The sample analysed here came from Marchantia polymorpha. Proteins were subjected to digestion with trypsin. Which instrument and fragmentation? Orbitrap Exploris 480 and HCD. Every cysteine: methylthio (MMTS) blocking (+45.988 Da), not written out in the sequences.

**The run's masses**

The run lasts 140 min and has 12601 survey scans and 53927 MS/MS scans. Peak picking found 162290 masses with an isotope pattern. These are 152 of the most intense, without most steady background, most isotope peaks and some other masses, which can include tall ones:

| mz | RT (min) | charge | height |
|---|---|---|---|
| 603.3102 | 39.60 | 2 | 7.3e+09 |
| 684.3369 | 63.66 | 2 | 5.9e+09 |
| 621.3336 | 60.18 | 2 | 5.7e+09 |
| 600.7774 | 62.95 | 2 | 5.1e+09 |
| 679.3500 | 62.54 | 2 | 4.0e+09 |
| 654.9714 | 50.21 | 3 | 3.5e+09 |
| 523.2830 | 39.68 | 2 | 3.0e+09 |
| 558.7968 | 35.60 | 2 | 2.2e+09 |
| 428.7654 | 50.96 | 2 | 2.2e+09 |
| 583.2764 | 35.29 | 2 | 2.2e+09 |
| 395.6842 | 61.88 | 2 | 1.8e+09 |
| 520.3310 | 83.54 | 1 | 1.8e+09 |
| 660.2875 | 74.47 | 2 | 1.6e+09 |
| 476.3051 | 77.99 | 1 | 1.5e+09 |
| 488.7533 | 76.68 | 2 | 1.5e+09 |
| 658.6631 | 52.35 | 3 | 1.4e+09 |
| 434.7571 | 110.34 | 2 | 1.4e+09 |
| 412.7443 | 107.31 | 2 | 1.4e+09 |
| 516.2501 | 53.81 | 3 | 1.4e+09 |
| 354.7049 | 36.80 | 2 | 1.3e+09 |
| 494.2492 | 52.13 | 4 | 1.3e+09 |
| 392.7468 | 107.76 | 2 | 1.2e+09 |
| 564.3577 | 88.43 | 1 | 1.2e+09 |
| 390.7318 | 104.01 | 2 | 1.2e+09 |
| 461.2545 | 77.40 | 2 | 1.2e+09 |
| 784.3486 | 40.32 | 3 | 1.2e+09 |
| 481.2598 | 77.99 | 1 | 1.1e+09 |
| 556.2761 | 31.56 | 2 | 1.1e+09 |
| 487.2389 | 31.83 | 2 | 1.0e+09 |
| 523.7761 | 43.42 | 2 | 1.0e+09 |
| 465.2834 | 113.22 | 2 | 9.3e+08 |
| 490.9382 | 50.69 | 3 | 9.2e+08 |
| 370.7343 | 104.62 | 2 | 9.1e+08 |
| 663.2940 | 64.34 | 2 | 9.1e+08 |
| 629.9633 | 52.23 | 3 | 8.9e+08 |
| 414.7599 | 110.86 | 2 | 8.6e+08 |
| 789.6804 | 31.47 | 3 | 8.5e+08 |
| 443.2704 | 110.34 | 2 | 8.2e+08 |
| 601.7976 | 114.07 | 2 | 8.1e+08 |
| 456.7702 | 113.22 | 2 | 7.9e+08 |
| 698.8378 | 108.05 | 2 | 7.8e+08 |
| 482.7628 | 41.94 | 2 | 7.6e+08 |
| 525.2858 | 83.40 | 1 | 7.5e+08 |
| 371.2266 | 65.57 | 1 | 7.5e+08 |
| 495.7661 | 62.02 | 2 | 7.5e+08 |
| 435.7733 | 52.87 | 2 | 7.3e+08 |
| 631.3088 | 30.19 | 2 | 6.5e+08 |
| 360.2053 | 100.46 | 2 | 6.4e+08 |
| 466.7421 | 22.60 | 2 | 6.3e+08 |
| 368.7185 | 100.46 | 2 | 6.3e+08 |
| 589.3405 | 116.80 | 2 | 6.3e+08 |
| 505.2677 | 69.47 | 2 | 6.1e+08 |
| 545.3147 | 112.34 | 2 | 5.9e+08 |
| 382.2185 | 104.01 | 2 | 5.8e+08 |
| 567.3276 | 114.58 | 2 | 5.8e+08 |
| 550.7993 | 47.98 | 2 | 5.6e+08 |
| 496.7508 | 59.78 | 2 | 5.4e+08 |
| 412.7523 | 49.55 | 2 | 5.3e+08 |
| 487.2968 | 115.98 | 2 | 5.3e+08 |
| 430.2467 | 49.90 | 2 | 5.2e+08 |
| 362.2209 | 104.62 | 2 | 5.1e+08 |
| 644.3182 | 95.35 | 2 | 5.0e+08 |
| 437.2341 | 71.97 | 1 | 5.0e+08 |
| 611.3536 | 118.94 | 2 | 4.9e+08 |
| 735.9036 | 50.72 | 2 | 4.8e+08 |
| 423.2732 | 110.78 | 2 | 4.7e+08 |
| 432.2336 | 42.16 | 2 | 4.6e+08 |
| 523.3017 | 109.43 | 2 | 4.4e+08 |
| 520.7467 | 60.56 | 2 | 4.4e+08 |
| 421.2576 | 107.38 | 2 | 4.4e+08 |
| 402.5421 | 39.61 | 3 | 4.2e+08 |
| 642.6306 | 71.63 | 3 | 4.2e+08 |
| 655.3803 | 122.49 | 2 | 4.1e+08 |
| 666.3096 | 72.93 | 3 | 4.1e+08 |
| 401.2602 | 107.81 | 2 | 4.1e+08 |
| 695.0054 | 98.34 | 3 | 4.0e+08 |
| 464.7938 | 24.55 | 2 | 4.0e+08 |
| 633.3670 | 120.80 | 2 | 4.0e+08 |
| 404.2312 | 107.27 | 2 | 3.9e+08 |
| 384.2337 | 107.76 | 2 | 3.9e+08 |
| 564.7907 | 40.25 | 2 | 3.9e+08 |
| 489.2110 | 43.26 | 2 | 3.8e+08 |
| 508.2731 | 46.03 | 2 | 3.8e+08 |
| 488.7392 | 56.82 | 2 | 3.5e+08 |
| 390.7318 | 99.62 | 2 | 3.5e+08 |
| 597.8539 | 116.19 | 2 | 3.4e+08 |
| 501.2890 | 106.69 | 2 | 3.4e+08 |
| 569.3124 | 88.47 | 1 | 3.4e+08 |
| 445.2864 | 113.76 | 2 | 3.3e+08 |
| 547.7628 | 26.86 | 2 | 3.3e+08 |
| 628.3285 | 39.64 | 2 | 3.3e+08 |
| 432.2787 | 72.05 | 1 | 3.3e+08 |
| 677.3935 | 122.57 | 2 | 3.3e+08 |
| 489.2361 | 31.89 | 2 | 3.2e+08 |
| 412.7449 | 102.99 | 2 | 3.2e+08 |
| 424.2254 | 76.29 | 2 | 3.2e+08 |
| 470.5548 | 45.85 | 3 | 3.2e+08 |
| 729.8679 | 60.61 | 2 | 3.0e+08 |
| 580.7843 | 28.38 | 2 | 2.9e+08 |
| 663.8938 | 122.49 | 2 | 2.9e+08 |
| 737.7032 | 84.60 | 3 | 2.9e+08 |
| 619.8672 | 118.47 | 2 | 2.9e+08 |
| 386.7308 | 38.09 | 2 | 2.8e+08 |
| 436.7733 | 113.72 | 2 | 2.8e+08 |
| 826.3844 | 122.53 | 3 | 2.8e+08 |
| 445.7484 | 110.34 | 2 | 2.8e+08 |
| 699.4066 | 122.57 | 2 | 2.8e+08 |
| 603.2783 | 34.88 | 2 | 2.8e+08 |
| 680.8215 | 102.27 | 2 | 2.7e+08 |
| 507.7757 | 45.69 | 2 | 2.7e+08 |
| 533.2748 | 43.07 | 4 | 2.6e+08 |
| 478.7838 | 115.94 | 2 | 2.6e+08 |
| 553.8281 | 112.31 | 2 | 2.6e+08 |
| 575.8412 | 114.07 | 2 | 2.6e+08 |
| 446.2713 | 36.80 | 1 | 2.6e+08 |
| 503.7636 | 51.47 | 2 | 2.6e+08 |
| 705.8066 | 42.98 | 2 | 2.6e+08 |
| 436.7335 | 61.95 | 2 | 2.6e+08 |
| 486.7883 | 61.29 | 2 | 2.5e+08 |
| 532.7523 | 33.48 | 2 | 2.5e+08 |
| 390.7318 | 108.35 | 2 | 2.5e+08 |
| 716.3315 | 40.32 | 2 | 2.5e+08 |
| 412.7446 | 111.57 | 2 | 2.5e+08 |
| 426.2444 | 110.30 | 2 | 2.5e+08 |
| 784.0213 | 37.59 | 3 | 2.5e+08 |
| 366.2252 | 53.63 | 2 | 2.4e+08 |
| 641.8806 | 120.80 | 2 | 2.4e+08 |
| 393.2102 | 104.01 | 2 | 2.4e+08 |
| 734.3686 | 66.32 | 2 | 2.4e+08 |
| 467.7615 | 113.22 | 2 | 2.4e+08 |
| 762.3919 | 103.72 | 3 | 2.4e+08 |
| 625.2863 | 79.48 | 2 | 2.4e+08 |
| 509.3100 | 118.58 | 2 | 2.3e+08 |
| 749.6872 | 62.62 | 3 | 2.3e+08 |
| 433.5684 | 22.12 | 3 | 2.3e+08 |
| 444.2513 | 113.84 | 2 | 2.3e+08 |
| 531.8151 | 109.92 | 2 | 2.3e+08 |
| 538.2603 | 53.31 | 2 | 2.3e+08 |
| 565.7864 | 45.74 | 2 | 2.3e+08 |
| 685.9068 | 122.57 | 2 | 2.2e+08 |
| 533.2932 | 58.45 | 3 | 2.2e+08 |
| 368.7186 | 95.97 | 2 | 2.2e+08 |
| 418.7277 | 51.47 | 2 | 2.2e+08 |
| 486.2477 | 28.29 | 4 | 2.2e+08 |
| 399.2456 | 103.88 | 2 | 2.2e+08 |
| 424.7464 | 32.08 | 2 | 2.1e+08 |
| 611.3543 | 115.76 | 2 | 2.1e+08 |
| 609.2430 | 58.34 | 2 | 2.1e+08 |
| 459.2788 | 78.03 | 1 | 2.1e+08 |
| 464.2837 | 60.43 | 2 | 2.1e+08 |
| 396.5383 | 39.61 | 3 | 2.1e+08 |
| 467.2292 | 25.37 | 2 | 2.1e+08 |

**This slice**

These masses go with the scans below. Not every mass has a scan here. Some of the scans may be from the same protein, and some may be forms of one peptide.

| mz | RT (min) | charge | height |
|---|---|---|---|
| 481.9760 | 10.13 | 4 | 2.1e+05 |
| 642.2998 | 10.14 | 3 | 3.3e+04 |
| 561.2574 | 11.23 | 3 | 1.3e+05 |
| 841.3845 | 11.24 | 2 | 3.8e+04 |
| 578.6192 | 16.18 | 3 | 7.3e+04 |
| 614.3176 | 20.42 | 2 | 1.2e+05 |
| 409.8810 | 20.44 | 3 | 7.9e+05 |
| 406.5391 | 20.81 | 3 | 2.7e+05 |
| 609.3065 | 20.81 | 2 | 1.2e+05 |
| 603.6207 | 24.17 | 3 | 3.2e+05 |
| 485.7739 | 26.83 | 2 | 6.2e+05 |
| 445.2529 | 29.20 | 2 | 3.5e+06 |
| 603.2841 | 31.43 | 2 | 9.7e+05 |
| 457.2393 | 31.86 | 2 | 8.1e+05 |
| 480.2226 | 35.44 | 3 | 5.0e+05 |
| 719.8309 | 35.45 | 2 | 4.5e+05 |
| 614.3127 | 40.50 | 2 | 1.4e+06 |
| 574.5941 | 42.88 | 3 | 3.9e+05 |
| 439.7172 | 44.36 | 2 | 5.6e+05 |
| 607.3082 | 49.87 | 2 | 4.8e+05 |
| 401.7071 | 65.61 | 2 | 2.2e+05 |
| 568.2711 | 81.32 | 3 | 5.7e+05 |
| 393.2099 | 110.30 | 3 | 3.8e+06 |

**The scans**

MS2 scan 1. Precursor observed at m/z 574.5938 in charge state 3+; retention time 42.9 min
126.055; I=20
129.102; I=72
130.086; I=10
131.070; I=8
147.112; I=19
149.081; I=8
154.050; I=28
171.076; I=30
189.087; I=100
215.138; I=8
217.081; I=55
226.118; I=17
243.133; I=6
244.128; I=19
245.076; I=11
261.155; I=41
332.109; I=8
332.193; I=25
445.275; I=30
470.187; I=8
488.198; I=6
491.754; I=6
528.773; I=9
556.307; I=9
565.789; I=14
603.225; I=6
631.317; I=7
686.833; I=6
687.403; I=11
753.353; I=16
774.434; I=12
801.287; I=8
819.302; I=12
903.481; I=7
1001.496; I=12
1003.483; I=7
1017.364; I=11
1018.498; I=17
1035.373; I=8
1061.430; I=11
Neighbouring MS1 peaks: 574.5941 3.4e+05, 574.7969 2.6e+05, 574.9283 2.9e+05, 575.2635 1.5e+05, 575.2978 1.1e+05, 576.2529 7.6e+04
Ions assigned:
147.112  y1
261.155  y2
332.193  y3
445.275  y4
687.403  y6
774.434  y7
903.481  y8
1018.498  y9
631.317  y11++
753.353  y13++
217.081  b2
332.109  b3
819.302  b7
1035.373  b9
129.102  y1-H2O
130.086  y1-NH3
244.128  y2-NH3
556.307  y5-H2O
686.833  y12-H2O++
801.287  b7-H2O
1017.364  b9-H2O
189.087  a2
215.138  int LE-CO
243.133  int LE
245.076  int ED
488.198  int DEDK
Leading candidate: SEDEDKDESLELANK
Est. probability: 99%

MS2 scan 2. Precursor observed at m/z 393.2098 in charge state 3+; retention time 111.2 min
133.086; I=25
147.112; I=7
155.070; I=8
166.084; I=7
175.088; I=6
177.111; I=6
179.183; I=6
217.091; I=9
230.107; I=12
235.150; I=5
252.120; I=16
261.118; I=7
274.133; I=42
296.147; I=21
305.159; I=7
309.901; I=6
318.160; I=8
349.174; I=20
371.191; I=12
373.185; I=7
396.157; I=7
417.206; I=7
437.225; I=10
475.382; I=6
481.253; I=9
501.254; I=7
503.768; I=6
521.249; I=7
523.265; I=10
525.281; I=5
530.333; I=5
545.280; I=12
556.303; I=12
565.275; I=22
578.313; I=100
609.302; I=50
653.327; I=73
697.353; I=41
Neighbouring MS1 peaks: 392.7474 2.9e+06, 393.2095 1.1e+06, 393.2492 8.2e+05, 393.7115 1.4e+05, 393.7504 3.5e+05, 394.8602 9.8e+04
Ions assigned: nothing assigned
Leading candidate: no peptide assigned

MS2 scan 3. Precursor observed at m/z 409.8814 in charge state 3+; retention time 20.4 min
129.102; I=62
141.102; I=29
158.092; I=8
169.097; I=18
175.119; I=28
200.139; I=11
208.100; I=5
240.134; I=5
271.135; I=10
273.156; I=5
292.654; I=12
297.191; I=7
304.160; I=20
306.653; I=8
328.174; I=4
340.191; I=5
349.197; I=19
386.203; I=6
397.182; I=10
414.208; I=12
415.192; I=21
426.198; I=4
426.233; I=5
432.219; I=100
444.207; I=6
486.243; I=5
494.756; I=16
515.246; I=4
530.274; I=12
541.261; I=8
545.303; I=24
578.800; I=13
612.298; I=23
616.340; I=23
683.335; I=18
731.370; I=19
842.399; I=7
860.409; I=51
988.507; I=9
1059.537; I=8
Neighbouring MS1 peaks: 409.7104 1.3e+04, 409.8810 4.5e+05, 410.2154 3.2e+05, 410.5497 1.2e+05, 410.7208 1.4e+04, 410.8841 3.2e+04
Ions assigned:
175.119  y1
304.160  y2
432.219  y3
545.303  y4
273.156  y4++
616.340  y5
731.370  y6
860.409  y7
988.507  y8
494.756  y8++
1059.537  y9
530.274  y9++
578.800  y10++
386.203  y10+++
169.097  b2
240.134  b3
612.298  b6
306.653  b6++
683.335  b7
158.092  y1-NH3
414.208  y3-H2O
415.192  y3-NH3
208.100  y3-NH3++
842.399  y7-H2O
486.243  y8-NH3++
141.102  a2
200.139  int AK
297.191  int PAK
426.233  int PAKE
444.207  int AKED
541.261  int PAKED
Leading candidate: APAKEDAIQER
Est. probability: 99%

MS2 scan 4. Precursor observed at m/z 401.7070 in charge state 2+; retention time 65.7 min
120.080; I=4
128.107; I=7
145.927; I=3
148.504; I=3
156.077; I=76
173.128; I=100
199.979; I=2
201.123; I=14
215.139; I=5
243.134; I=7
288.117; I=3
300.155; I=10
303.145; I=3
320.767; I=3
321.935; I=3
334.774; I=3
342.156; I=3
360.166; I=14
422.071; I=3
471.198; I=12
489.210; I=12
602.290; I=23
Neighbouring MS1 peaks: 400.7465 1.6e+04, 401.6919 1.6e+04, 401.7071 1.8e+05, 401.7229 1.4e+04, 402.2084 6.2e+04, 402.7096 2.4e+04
Ions assigned:
156.077  y1
303.145  y2
360.166  y3
489.210  y4
602.290  y5
201.123  b2
342.156  y3-H2O
471.198  y4-H2O
173.128  a2
215.139  int IE-CO
243.134  int IE
300.155  int IEG
120.080  imm F
Leading candidate: SIIEGFH
Est. probability: 99%

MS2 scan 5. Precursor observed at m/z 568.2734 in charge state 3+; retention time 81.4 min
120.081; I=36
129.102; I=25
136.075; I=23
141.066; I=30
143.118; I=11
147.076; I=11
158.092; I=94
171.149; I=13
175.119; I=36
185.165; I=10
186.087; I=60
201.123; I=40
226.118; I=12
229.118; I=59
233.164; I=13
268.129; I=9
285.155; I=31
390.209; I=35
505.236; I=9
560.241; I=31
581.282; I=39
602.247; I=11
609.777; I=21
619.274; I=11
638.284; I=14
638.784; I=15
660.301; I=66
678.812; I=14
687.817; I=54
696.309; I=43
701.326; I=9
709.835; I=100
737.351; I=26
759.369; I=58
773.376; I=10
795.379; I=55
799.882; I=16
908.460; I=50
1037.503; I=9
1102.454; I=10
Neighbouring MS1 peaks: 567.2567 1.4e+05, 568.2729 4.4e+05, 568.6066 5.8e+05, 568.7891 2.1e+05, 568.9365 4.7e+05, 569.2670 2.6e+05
Ions assigned: nothing assigned
Leading candidate: unknown

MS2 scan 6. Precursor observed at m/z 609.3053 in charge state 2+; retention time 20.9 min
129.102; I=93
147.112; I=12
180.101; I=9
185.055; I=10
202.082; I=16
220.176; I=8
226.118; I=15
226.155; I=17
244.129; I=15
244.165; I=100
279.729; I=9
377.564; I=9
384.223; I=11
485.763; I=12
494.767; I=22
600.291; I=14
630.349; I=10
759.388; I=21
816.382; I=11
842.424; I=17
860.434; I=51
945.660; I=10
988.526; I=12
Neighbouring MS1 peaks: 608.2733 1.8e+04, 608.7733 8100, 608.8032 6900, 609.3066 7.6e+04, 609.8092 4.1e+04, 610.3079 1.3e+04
Ions assigned:
147.112  y1
244.165  y2
630.349  y6
759.388  y7
860.434  y8
988.526  y9
494.767  y9++
816.382  b7
129.102  y1-H2O
226.155  y2-H2O
384.223  y4-H2O
842.424  y8-H2O
485.763  y9-H2O++
202.082  a2
600.291  prec-H2O++
244.129  int DK
Leading candidate: NDKTEIDGTPK
Est. probability: 99%

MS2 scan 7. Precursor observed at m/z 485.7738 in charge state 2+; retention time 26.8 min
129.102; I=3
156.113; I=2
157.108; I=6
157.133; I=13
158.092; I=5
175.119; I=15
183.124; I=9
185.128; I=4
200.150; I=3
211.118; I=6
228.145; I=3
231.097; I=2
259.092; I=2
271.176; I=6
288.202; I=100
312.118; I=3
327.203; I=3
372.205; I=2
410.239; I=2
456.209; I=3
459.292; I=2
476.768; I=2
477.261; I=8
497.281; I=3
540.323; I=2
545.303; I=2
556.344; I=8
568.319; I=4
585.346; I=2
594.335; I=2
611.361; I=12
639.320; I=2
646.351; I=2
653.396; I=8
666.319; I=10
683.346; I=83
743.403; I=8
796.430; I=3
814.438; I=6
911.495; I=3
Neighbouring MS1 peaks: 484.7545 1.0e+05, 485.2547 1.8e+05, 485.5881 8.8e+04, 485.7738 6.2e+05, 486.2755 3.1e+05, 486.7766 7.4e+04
Ions assigned:
175.119  y1
288.202  y2
545.303  y5
646.351  y6
743.403  y7
372.205  y7++
814.438  y8
228.145  b2
497.281  b5
568.319  b6
683.346  b7
796.430  b8
157.108  y1-H2O
158.092  y1-NH3
271.176  y2-NH3
211.118  b2-NH3
666.319  b7-NH3
200.150  a2
540.323  a6
476.768  prec-H2O++
477.261  prec-NH3++
456.209  int PTAAD
Leading candidate: RAPTAADLR
Est. probability: 99%

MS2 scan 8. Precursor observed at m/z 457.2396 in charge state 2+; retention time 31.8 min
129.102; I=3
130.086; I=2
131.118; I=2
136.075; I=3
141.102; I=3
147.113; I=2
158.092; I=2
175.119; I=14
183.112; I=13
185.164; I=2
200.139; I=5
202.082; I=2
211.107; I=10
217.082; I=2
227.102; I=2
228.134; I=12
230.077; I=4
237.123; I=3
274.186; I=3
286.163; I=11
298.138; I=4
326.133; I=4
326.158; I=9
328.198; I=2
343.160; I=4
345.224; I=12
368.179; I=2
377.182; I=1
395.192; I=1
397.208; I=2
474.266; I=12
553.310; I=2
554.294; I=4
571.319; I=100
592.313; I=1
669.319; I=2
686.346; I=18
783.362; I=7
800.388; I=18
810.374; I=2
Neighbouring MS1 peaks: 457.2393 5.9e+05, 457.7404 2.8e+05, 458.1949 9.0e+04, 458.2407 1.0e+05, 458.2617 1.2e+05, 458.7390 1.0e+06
Ions assigned:
175.119  y1
274.186  y2
345.224  y3
474.266  y4
571.319  y5
286.163  y5++
686.346  y6
800.388  y7
228.134  b2
343.160  b3
158.092  y1-NH3
328.198  y3-NH3
553.310  y5-H2O
554.294  y5-NH3
669.319  y6-NH3
783.362  y7-NH3
211.107  b2-NH3
326.133  b3-NH3
200.139  a2
202.082  int ND-CO
227.102  int PE
230.077  int ND
298.138  int PEA
397.208  int PEAV
Leading candidate: LNDPEAVR
Est. probability: 99%

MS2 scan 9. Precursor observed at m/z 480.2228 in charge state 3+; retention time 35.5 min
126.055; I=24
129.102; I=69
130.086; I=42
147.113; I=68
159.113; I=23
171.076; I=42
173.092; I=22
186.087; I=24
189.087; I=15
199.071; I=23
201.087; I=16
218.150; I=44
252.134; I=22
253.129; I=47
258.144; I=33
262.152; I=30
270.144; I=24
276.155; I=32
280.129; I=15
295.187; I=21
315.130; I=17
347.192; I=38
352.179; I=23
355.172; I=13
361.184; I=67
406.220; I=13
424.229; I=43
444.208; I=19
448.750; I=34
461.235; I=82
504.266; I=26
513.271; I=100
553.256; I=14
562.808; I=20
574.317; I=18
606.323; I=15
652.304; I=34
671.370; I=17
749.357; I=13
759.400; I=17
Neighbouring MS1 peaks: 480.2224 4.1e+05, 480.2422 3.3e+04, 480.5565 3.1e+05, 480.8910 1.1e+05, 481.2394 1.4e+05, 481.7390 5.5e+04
Ions assigned:
147.113  y1
276.155  y2
347.192  y3
461.235  y4
574.317  y5
671.370  y6
129.102  y1-H2O
130.086  y1-NH3
258.144  y2-H2O
444.208  y4-NH3
448.750  y8-H3PO4++
513.271  y9-H3PO4++
553.256  y9-H2O++
562.808  y10-H3PO4++
606.323  y11-H3PO4++
199.071  b2-H2O
189.087  a2
173.092  int AE-CO
186.087  int NA
201.087  int AE
315.130  int NAE
Leading candidate: ESVERS[Phospho]PLNAEK
Est. probability: 98%

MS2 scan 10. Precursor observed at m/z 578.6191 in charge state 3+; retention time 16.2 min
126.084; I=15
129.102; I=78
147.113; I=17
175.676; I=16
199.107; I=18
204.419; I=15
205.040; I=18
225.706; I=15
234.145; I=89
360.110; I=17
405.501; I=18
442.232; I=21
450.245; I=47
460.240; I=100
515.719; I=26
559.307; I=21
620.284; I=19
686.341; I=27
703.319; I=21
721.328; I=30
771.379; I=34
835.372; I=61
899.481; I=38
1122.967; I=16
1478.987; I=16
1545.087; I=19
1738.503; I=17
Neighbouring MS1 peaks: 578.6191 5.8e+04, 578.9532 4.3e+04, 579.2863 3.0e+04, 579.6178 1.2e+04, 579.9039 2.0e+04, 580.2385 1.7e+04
Ions assigned:
147.113  y1
234.145  y2
460.240  y4
559.307  y5
899.481  y8
450.245  y8++
620.284  b6
721.328  b7
835.372  b8
686.341  b13++
129.102  y1-H2O
442.232  y4-H2O
703.319  b7-H2O
515.719  b10-NH3++
Leading candidate: RAM[Oxidation]GSTTNPDKVPESK
Est. probability: 99%

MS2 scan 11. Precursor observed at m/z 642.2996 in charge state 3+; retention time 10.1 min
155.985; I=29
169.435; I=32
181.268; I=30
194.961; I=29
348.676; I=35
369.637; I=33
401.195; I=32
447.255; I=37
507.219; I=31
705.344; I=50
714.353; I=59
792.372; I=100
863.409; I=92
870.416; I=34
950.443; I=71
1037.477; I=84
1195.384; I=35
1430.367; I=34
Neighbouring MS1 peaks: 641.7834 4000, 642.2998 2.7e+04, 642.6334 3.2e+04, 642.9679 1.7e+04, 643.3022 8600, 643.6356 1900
Ions assigned:
447.255  y4
705.344  y6
792.372  y7
863.409  y8
950.443  y9
1037.477  y10
714.353  b7
401.195  b8++
348.676  b7-H2O++
Leading candidate: ASRPSQSSSSSASEEGKDK
Est. probability: 90%

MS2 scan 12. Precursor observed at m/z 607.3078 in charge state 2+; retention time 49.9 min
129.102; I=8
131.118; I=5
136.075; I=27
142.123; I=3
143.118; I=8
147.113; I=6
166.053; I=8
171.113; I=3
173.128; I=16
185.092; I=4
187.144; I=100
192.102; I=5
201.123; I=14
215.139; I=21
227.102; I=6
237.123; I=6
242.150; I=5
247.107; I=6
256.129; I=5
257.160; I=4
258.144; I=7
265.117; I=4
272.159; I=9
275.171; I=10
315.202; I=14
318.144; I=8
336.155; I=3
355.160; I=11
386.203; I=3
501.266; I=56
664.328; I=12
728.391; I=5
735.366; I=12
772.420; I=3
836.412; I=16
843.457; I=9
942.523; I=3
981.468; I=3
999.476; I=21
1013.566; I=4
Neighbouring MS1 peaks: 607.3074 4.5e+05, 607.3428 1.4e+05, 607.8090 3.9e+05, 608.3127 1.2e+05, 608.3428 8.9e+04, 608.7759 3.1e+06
Ions assigned:
147.113  y1
275.171  y2
501.266  y4
664.328  y5
735.366  y6
836.412  y7
999.476  y8
215.139  b2
129.102  y1-H2O
257.160  y2-H2O
258.144  y2-NH3
386.203  y3-H2O
981.468  y8-H2O
187.144  a2
227.102  int PE
237.123  int YT-CO
247.107  int YT-H2O
265.117  int YT
318.144  int YTA-H2O
336.155  int YTA
355.160  int PEQ
136.075  imm Y
Leading candidate: TIYTAYPEQK
Est. probability: 99%

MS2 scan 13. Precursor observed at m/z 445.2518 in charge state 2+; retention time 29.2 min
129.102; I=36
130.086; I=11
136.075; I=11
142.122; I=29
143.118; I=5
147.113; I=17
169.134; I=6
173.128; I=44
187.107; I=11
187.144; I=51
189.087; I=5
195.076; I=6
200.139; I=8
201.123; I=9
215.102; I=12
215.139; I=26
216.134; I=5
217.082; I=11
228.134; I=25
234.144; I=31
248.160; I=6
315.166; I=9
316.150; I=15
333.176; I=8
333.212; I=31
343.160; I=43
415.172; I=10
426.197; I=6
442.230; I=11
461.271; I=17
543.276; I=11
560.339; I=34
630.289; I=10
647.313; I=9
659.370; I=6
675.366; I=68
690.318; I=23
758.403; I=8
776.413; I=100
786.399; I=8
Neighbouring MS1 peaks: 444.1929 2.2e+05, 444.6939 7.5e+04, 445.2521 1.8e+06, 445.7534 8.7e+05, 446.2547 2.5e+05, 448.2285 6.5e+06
Ions assigned:
147.113  y1
234.144  y2
333.212  y3
461.271  y4
560.339  y5
675.366  y6
776.413  y7
215.139  b2
129.102  y1-H2O
130.086  y1-NH3
216.134  y2-H2O
758.403  y7-H2O
187.144  a2
187.107  int VS
189.087  int TD-CO
200.139  int VQ-CO
215.102  int DV
217.082  int TD
228.134  int VQ
315.166  int QVS
316.150  int TDV
343.160  int DVQ
442.230  int DVQV
Leading candidate: ITDVQVSK
Est. probability: 99%

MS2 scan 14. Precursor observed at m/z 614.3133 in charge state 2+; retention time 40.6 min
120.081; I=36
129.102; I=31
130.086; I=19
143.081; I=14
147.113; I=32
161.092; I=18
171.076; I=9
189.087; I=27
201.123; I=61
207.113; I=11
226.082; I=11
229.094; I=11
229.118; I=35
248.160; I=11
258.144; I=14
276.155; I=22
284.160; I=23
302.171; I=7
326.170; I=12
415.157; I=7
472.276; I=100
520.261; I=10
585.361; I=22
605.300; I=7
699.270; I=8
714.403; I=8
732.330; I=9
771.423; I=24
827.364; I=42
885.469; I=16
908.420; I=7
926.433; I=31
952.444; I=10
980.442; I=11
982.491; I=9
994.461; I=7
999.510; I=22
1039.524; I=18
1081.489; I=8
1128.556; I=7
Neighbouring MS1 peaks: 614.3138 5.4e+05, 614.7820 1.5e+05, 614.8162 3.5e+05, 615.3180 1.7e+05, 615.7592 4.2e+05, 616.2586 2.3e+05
Ions assigned:
147.113  y1
276.155  y2
472.276  y4
585.361  y5
714.403  y6
771.423  y7
885.469  y8
999.510  y9
1128.556  y10
229.118  b2
129.102  y1-H2O
130.086  y1-NH3
258.144  y2-H2O
982.491  y9-NH3
201.123  a2
229.094  int NN
326.170  int PVE
415.157  int ENNG
Leading candidate: VENNGELPVEK
Est. probability: 99%

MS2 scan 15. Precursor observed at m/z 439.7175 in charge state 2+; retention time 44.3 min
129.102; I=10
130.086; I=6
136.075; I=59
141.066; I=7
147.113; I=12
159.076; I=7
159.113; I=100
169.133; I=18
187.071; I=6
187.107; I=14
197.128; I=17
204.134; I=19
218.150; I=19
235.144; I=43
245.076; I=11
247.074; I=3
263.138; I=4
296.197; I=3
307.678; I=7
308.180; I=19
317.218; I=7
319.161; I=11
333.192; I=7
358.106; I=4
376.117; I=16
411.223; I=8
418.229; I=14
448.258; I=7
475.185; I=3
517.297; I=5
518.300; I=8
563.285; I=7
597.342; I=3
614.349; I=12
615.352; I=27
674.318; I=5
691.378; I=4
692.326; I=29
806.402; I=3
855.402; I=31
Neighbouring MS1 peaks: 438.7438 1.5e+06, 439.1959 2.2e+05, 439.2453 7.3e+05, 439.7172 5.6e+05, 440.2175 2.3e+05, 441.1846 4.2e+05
Ions assigned:
147.113  y1
218.150  y2
317.218  y3
448.258  y4
563.285  y5
692.326  y6
187.107  b2
129.102  y1-H2O
130.086  y1-NH3
674.318  y6-H2O
159.113  a2
358.106  int EDM-H2O
376.117  int EDM
475.185  int VEDM
Leading candidate: SVEDMVAK
Est. probability: 99%

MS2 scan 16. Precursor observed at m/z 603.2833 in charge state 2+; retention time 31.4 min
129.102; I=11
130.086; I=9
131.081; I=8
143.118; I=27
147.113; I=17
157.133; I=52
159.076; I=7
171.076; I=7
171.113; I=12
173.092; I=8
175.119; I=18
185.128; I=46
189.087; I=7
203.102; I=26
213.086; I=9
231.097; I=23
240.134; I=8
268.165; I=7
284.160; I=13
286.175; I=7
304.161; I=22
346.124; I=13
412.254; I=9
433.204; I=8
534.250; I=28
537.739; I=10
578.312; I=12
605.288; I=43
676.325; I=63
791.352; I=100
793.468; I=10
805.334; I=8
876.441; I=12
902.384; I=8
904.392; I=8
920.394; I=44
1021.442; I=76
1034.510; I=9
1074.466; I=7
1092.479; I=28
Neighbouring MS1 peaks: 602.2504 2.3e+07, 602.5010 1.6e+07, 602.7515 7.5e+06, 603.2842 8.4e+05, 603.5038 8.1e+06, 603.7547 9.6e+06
Ions assigned:
175.119  y1
304.161  y2
433.204  y3
534.250  y4
605.288  y5
676.325  y6
791.352  y7
920.394  y8
1021.442  y9
1092.479  y10
185.128  b2
286.175  b3
902.384  y8-H2O
1074.466  y10-H2O
537.739  y10-H2O++
268.165  b3-H2O
157.133  a2
173.092  int AT
203.102  int TE-CO
213.086  int TE-H2O
231.097  int TE
346.124  int TED
Leading candidate: LATEDAATEER
Est. probability: 99%

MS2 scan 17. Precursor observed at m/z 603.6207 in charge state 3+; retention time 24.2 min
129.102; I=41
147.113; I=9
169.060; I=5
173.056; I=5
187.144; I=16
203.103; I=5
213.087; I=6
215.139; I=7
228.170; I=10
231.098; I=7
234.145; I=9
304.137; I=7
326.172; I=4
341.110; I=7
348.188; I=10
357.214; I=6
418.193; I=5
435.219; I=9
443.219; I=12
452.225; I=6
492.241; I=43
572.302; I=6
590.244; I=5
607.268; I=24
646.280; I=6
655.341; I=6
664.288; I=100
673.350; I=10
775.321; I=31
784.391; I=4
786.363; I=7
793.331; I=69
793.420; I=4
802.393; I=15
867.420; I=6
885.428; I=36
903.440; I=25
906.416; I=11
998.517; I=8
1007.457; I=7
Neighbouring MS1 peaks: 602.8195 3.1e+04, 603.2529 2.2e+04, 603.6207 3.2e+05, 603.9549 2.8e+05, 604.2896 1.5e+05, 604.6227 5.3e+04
Ions assigned:
147.113  y1
234.145  y2
348.188  y3
435.219  y4
492.241  y5
607.268  y6
304.137  y6++
664.288  y7
793.331  y8
906.416  y9
1007.457  y10
228.170  b2
357.214  b3
572.302  b5
673.350  b6
802.393  b7
903.440  b8
452.225  b8++
129.102  y1-H2O
418.193  y4-NH3
590.244  y6-NH3
646.280  y7-H2O
775.321  y8-H2O
655.341  b6-H2O
885.428  b8-H2O
443.219  b8-H2O++
998.517  b9-H2O
173.056  int GN[Deamidated]
187.144  int TI-CO
203.103  int TE-CO
213.087  int TE-H2O
215.139  int TI
231.098  int TE
Leading candidate: VKESQTETIEGN[Deamidated]GSNSK
Est. probability: 99%

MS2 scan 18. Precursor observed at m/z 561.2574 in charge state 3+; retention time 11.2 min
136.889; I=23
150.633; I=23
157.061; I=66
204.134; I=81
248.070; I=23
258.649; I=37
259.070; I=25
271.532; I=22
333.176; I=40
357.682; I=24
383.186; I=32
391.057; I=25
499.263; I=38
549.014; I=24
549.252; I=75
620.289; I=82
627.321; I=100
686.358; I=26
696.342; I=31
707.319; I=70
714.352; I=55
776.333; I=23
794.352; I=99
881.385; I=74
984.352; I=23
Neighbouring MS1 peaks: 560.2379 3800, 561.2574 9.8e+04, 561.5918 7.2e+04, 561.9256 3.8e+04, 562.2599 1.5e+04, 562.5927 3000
Against scan 11, this peptide measures about 243.13 Da lighter. Shared peaks include that scan's b7. Shifted by that mass: that scan's y4 to 204.134 (y2 here), y7 to 549.252 (y5 here), y8 to 620.289 (y6 here), y9 to 707.319 (y7 here), y10 to 794.352 (y8 here).
Ions assigned:
204.134  y2
333.176  y3
549.252  y5
620.289  y6
707.319  y7
794.352  y8
881.385  y9
499.263  b5
627.321  b6
714.352  b7
357.682  b7++
696.342  b7-H2O
686.358  a7
Leading candidate: ASRPSQSSSSSASEEGK
Est. probability: 99%

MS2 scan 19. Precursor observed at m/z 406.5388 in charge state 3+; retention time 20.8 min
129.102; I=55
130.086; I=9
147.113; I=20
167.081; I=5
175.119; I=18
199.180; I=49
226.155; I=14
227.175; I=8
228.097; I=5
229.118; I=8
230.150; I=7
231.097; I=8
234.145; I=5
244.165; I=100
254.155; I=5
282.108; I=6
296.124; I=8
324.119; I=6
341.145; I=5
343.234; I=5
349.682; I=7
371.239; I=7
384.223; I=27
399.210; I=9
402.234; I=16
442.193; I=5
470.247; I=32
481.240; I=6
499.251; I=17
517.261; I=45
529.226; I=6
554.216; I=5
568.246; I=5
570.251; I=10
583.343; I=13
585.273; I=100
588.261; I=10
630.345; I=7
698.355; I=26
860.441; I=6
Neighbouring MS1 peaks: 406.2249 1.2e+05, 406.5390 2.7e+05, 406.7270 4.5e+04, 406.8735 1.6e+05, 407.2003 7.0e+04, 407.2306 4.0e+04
The same neutral mass as scan 6, in a different charge state and at about the same time. Shared peaks include that scan's y1, y2, y6 and y8.
Ions assigned:
147.113  y1
244.165  y2
402.234  y4
517.261  y5
630.345  y6
860.441  y8
588.261  b5
129.102  y1-H2O
130.086  y1-NH3
226.155  y2-H2O
384.223  y4-H2O
499.251  y5-H2O
341.145  b3-NH3
442.193  b4-NH3
570.251  b5-H2O
Leading candidate: NDKTEIDGTPK
Est. probability: 99%

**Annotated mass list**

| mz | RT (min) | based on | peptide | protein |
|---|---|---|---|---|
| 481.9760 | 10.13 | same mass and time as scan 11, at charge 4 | ASRPSQSSSSSASEEGKDK | TPX2 C-terminal domain-containing protein (A0A176VI50) |
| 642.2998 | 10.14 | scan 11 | ASRPSQSSSSSASEEGKDK | TPX2 C-terminal domain-containing protein (A0A176VI50) |
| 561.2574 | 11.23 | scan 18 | ASRPSQSSSSSASEEGK | TPX2 C-terminal domain-containing protein (A0A176VI50) |
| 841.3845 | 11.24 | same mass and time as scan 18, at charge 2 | ASRPSQSSSSSASEEGK | TPX2 C-terminal domain-containing protein (A0A176VI50) |
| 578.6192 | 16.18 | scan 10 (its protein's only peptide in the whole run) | RAM[Oxidation]GSTTNPDKVPESK | Protein kinase domain-containing protein (A0A176W1K6) (rests on one peptide) |
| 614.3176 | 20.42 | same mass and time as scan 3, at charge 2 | APAKEDAIQER | Uncharacterized protein (A0A176WFB4) |
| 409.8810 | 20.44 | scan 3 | APAKEDAIQER | Uncharacterized protein (A0A176WFB4) |
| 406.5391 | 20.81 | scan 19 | NDKTEIDGTPK | TPX2 C-terminal domain-containing protein (A0A176VI50) |
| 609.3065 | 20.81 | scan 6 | NDKTEIDGTPK | TPX2 C-terminal domain-containing protein (A0A176VI50) |
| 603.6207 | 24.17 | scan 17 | VKESQTETIEGN[Deamidated]GSNSK | IAA-alanine resistance protein 1 (A0AAF6ANG9) |
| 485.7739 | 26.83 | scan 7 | RAPTAADLR | Tyrosinase copper-binding domain-containing protein (A0A176W5U5) |
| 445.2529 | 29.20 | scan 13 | ITDVQVSK | IAA-alanine resistance protein 1 (A0AAF6ANG9) |
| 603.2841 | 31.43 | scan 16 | LATEDAATEER | Uncharacterized protein (A0A176WFB4) |
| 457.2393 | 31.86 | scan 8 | LNDPEAVR | Uncharacterized protein (A0A176WFB4) |
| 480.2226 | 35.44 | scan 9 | ESVERS[Phospho]PLNAEK | Uncharacterized protein (A0A176WFB4) |
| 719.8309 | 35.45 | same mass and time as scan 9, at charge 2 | ESVERS[Phospho]PLNAEK | Uncharacterized protein (A0A176WFB4) |
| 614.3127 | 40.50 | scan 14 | VENNGELPVEK | IAA-alanine resistance protein 1 (A0AAF6ANG9) |
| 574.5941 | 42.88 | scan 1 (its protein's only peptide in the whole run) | SEDEDKDESLELANK | Ubiquinol oxidase (A0A176VLI5) (rests on one peptide) |
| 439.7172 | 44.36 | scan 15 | SVEDMVAK | shikimate dehydrogenase (NADP(+)) (A0AAF6BRY5) |
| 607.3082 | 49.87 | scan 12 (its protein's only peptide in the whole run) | TIYTAYPEQK | CBS domain-containing protein (A0A176W059) (rests on one peptide) |
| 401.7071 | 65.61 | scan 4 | SIIEGFH | shikimate dehydrogenase (NADP(+)) (A0AAF6BRY5) |
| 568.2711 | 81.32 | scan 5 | unlabelled | - |
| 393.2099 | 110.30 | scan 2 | unlabelled | - |

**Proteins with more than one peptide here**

- Scans 3, 8, 9 and 16: 4 peptides of Uncharacterized protein (AXG93_2018s1320, A0A176WFB4). These scans cover residues 283-290, 817-827, 843-853 and 870-881 of its 2455 residues.
- Scans 4 and 15: 2 peptides of shikimate dehydrogenase (NADP(+)) (Mp_6g14360, A0AAF6BRY5). These scans cover residues 15-22 and 507-513 of its 513 residues.
- Scans 6, 11, 18 and 19: 3 peptides of TPX2 C-terminal domain-containing protein (AXG93_517s1340, A0A176VI50). These scans cover residues 191-201 and 571-589 of its 636 residues.
- Scans 13, 14 and 17: 3 peptides of IAA-alanine resistance protein 1 (Mp_1g09970, A0AAF6ANG9). These scans cover residues 289-305, 315-325 and 328-335 of its 503 residues.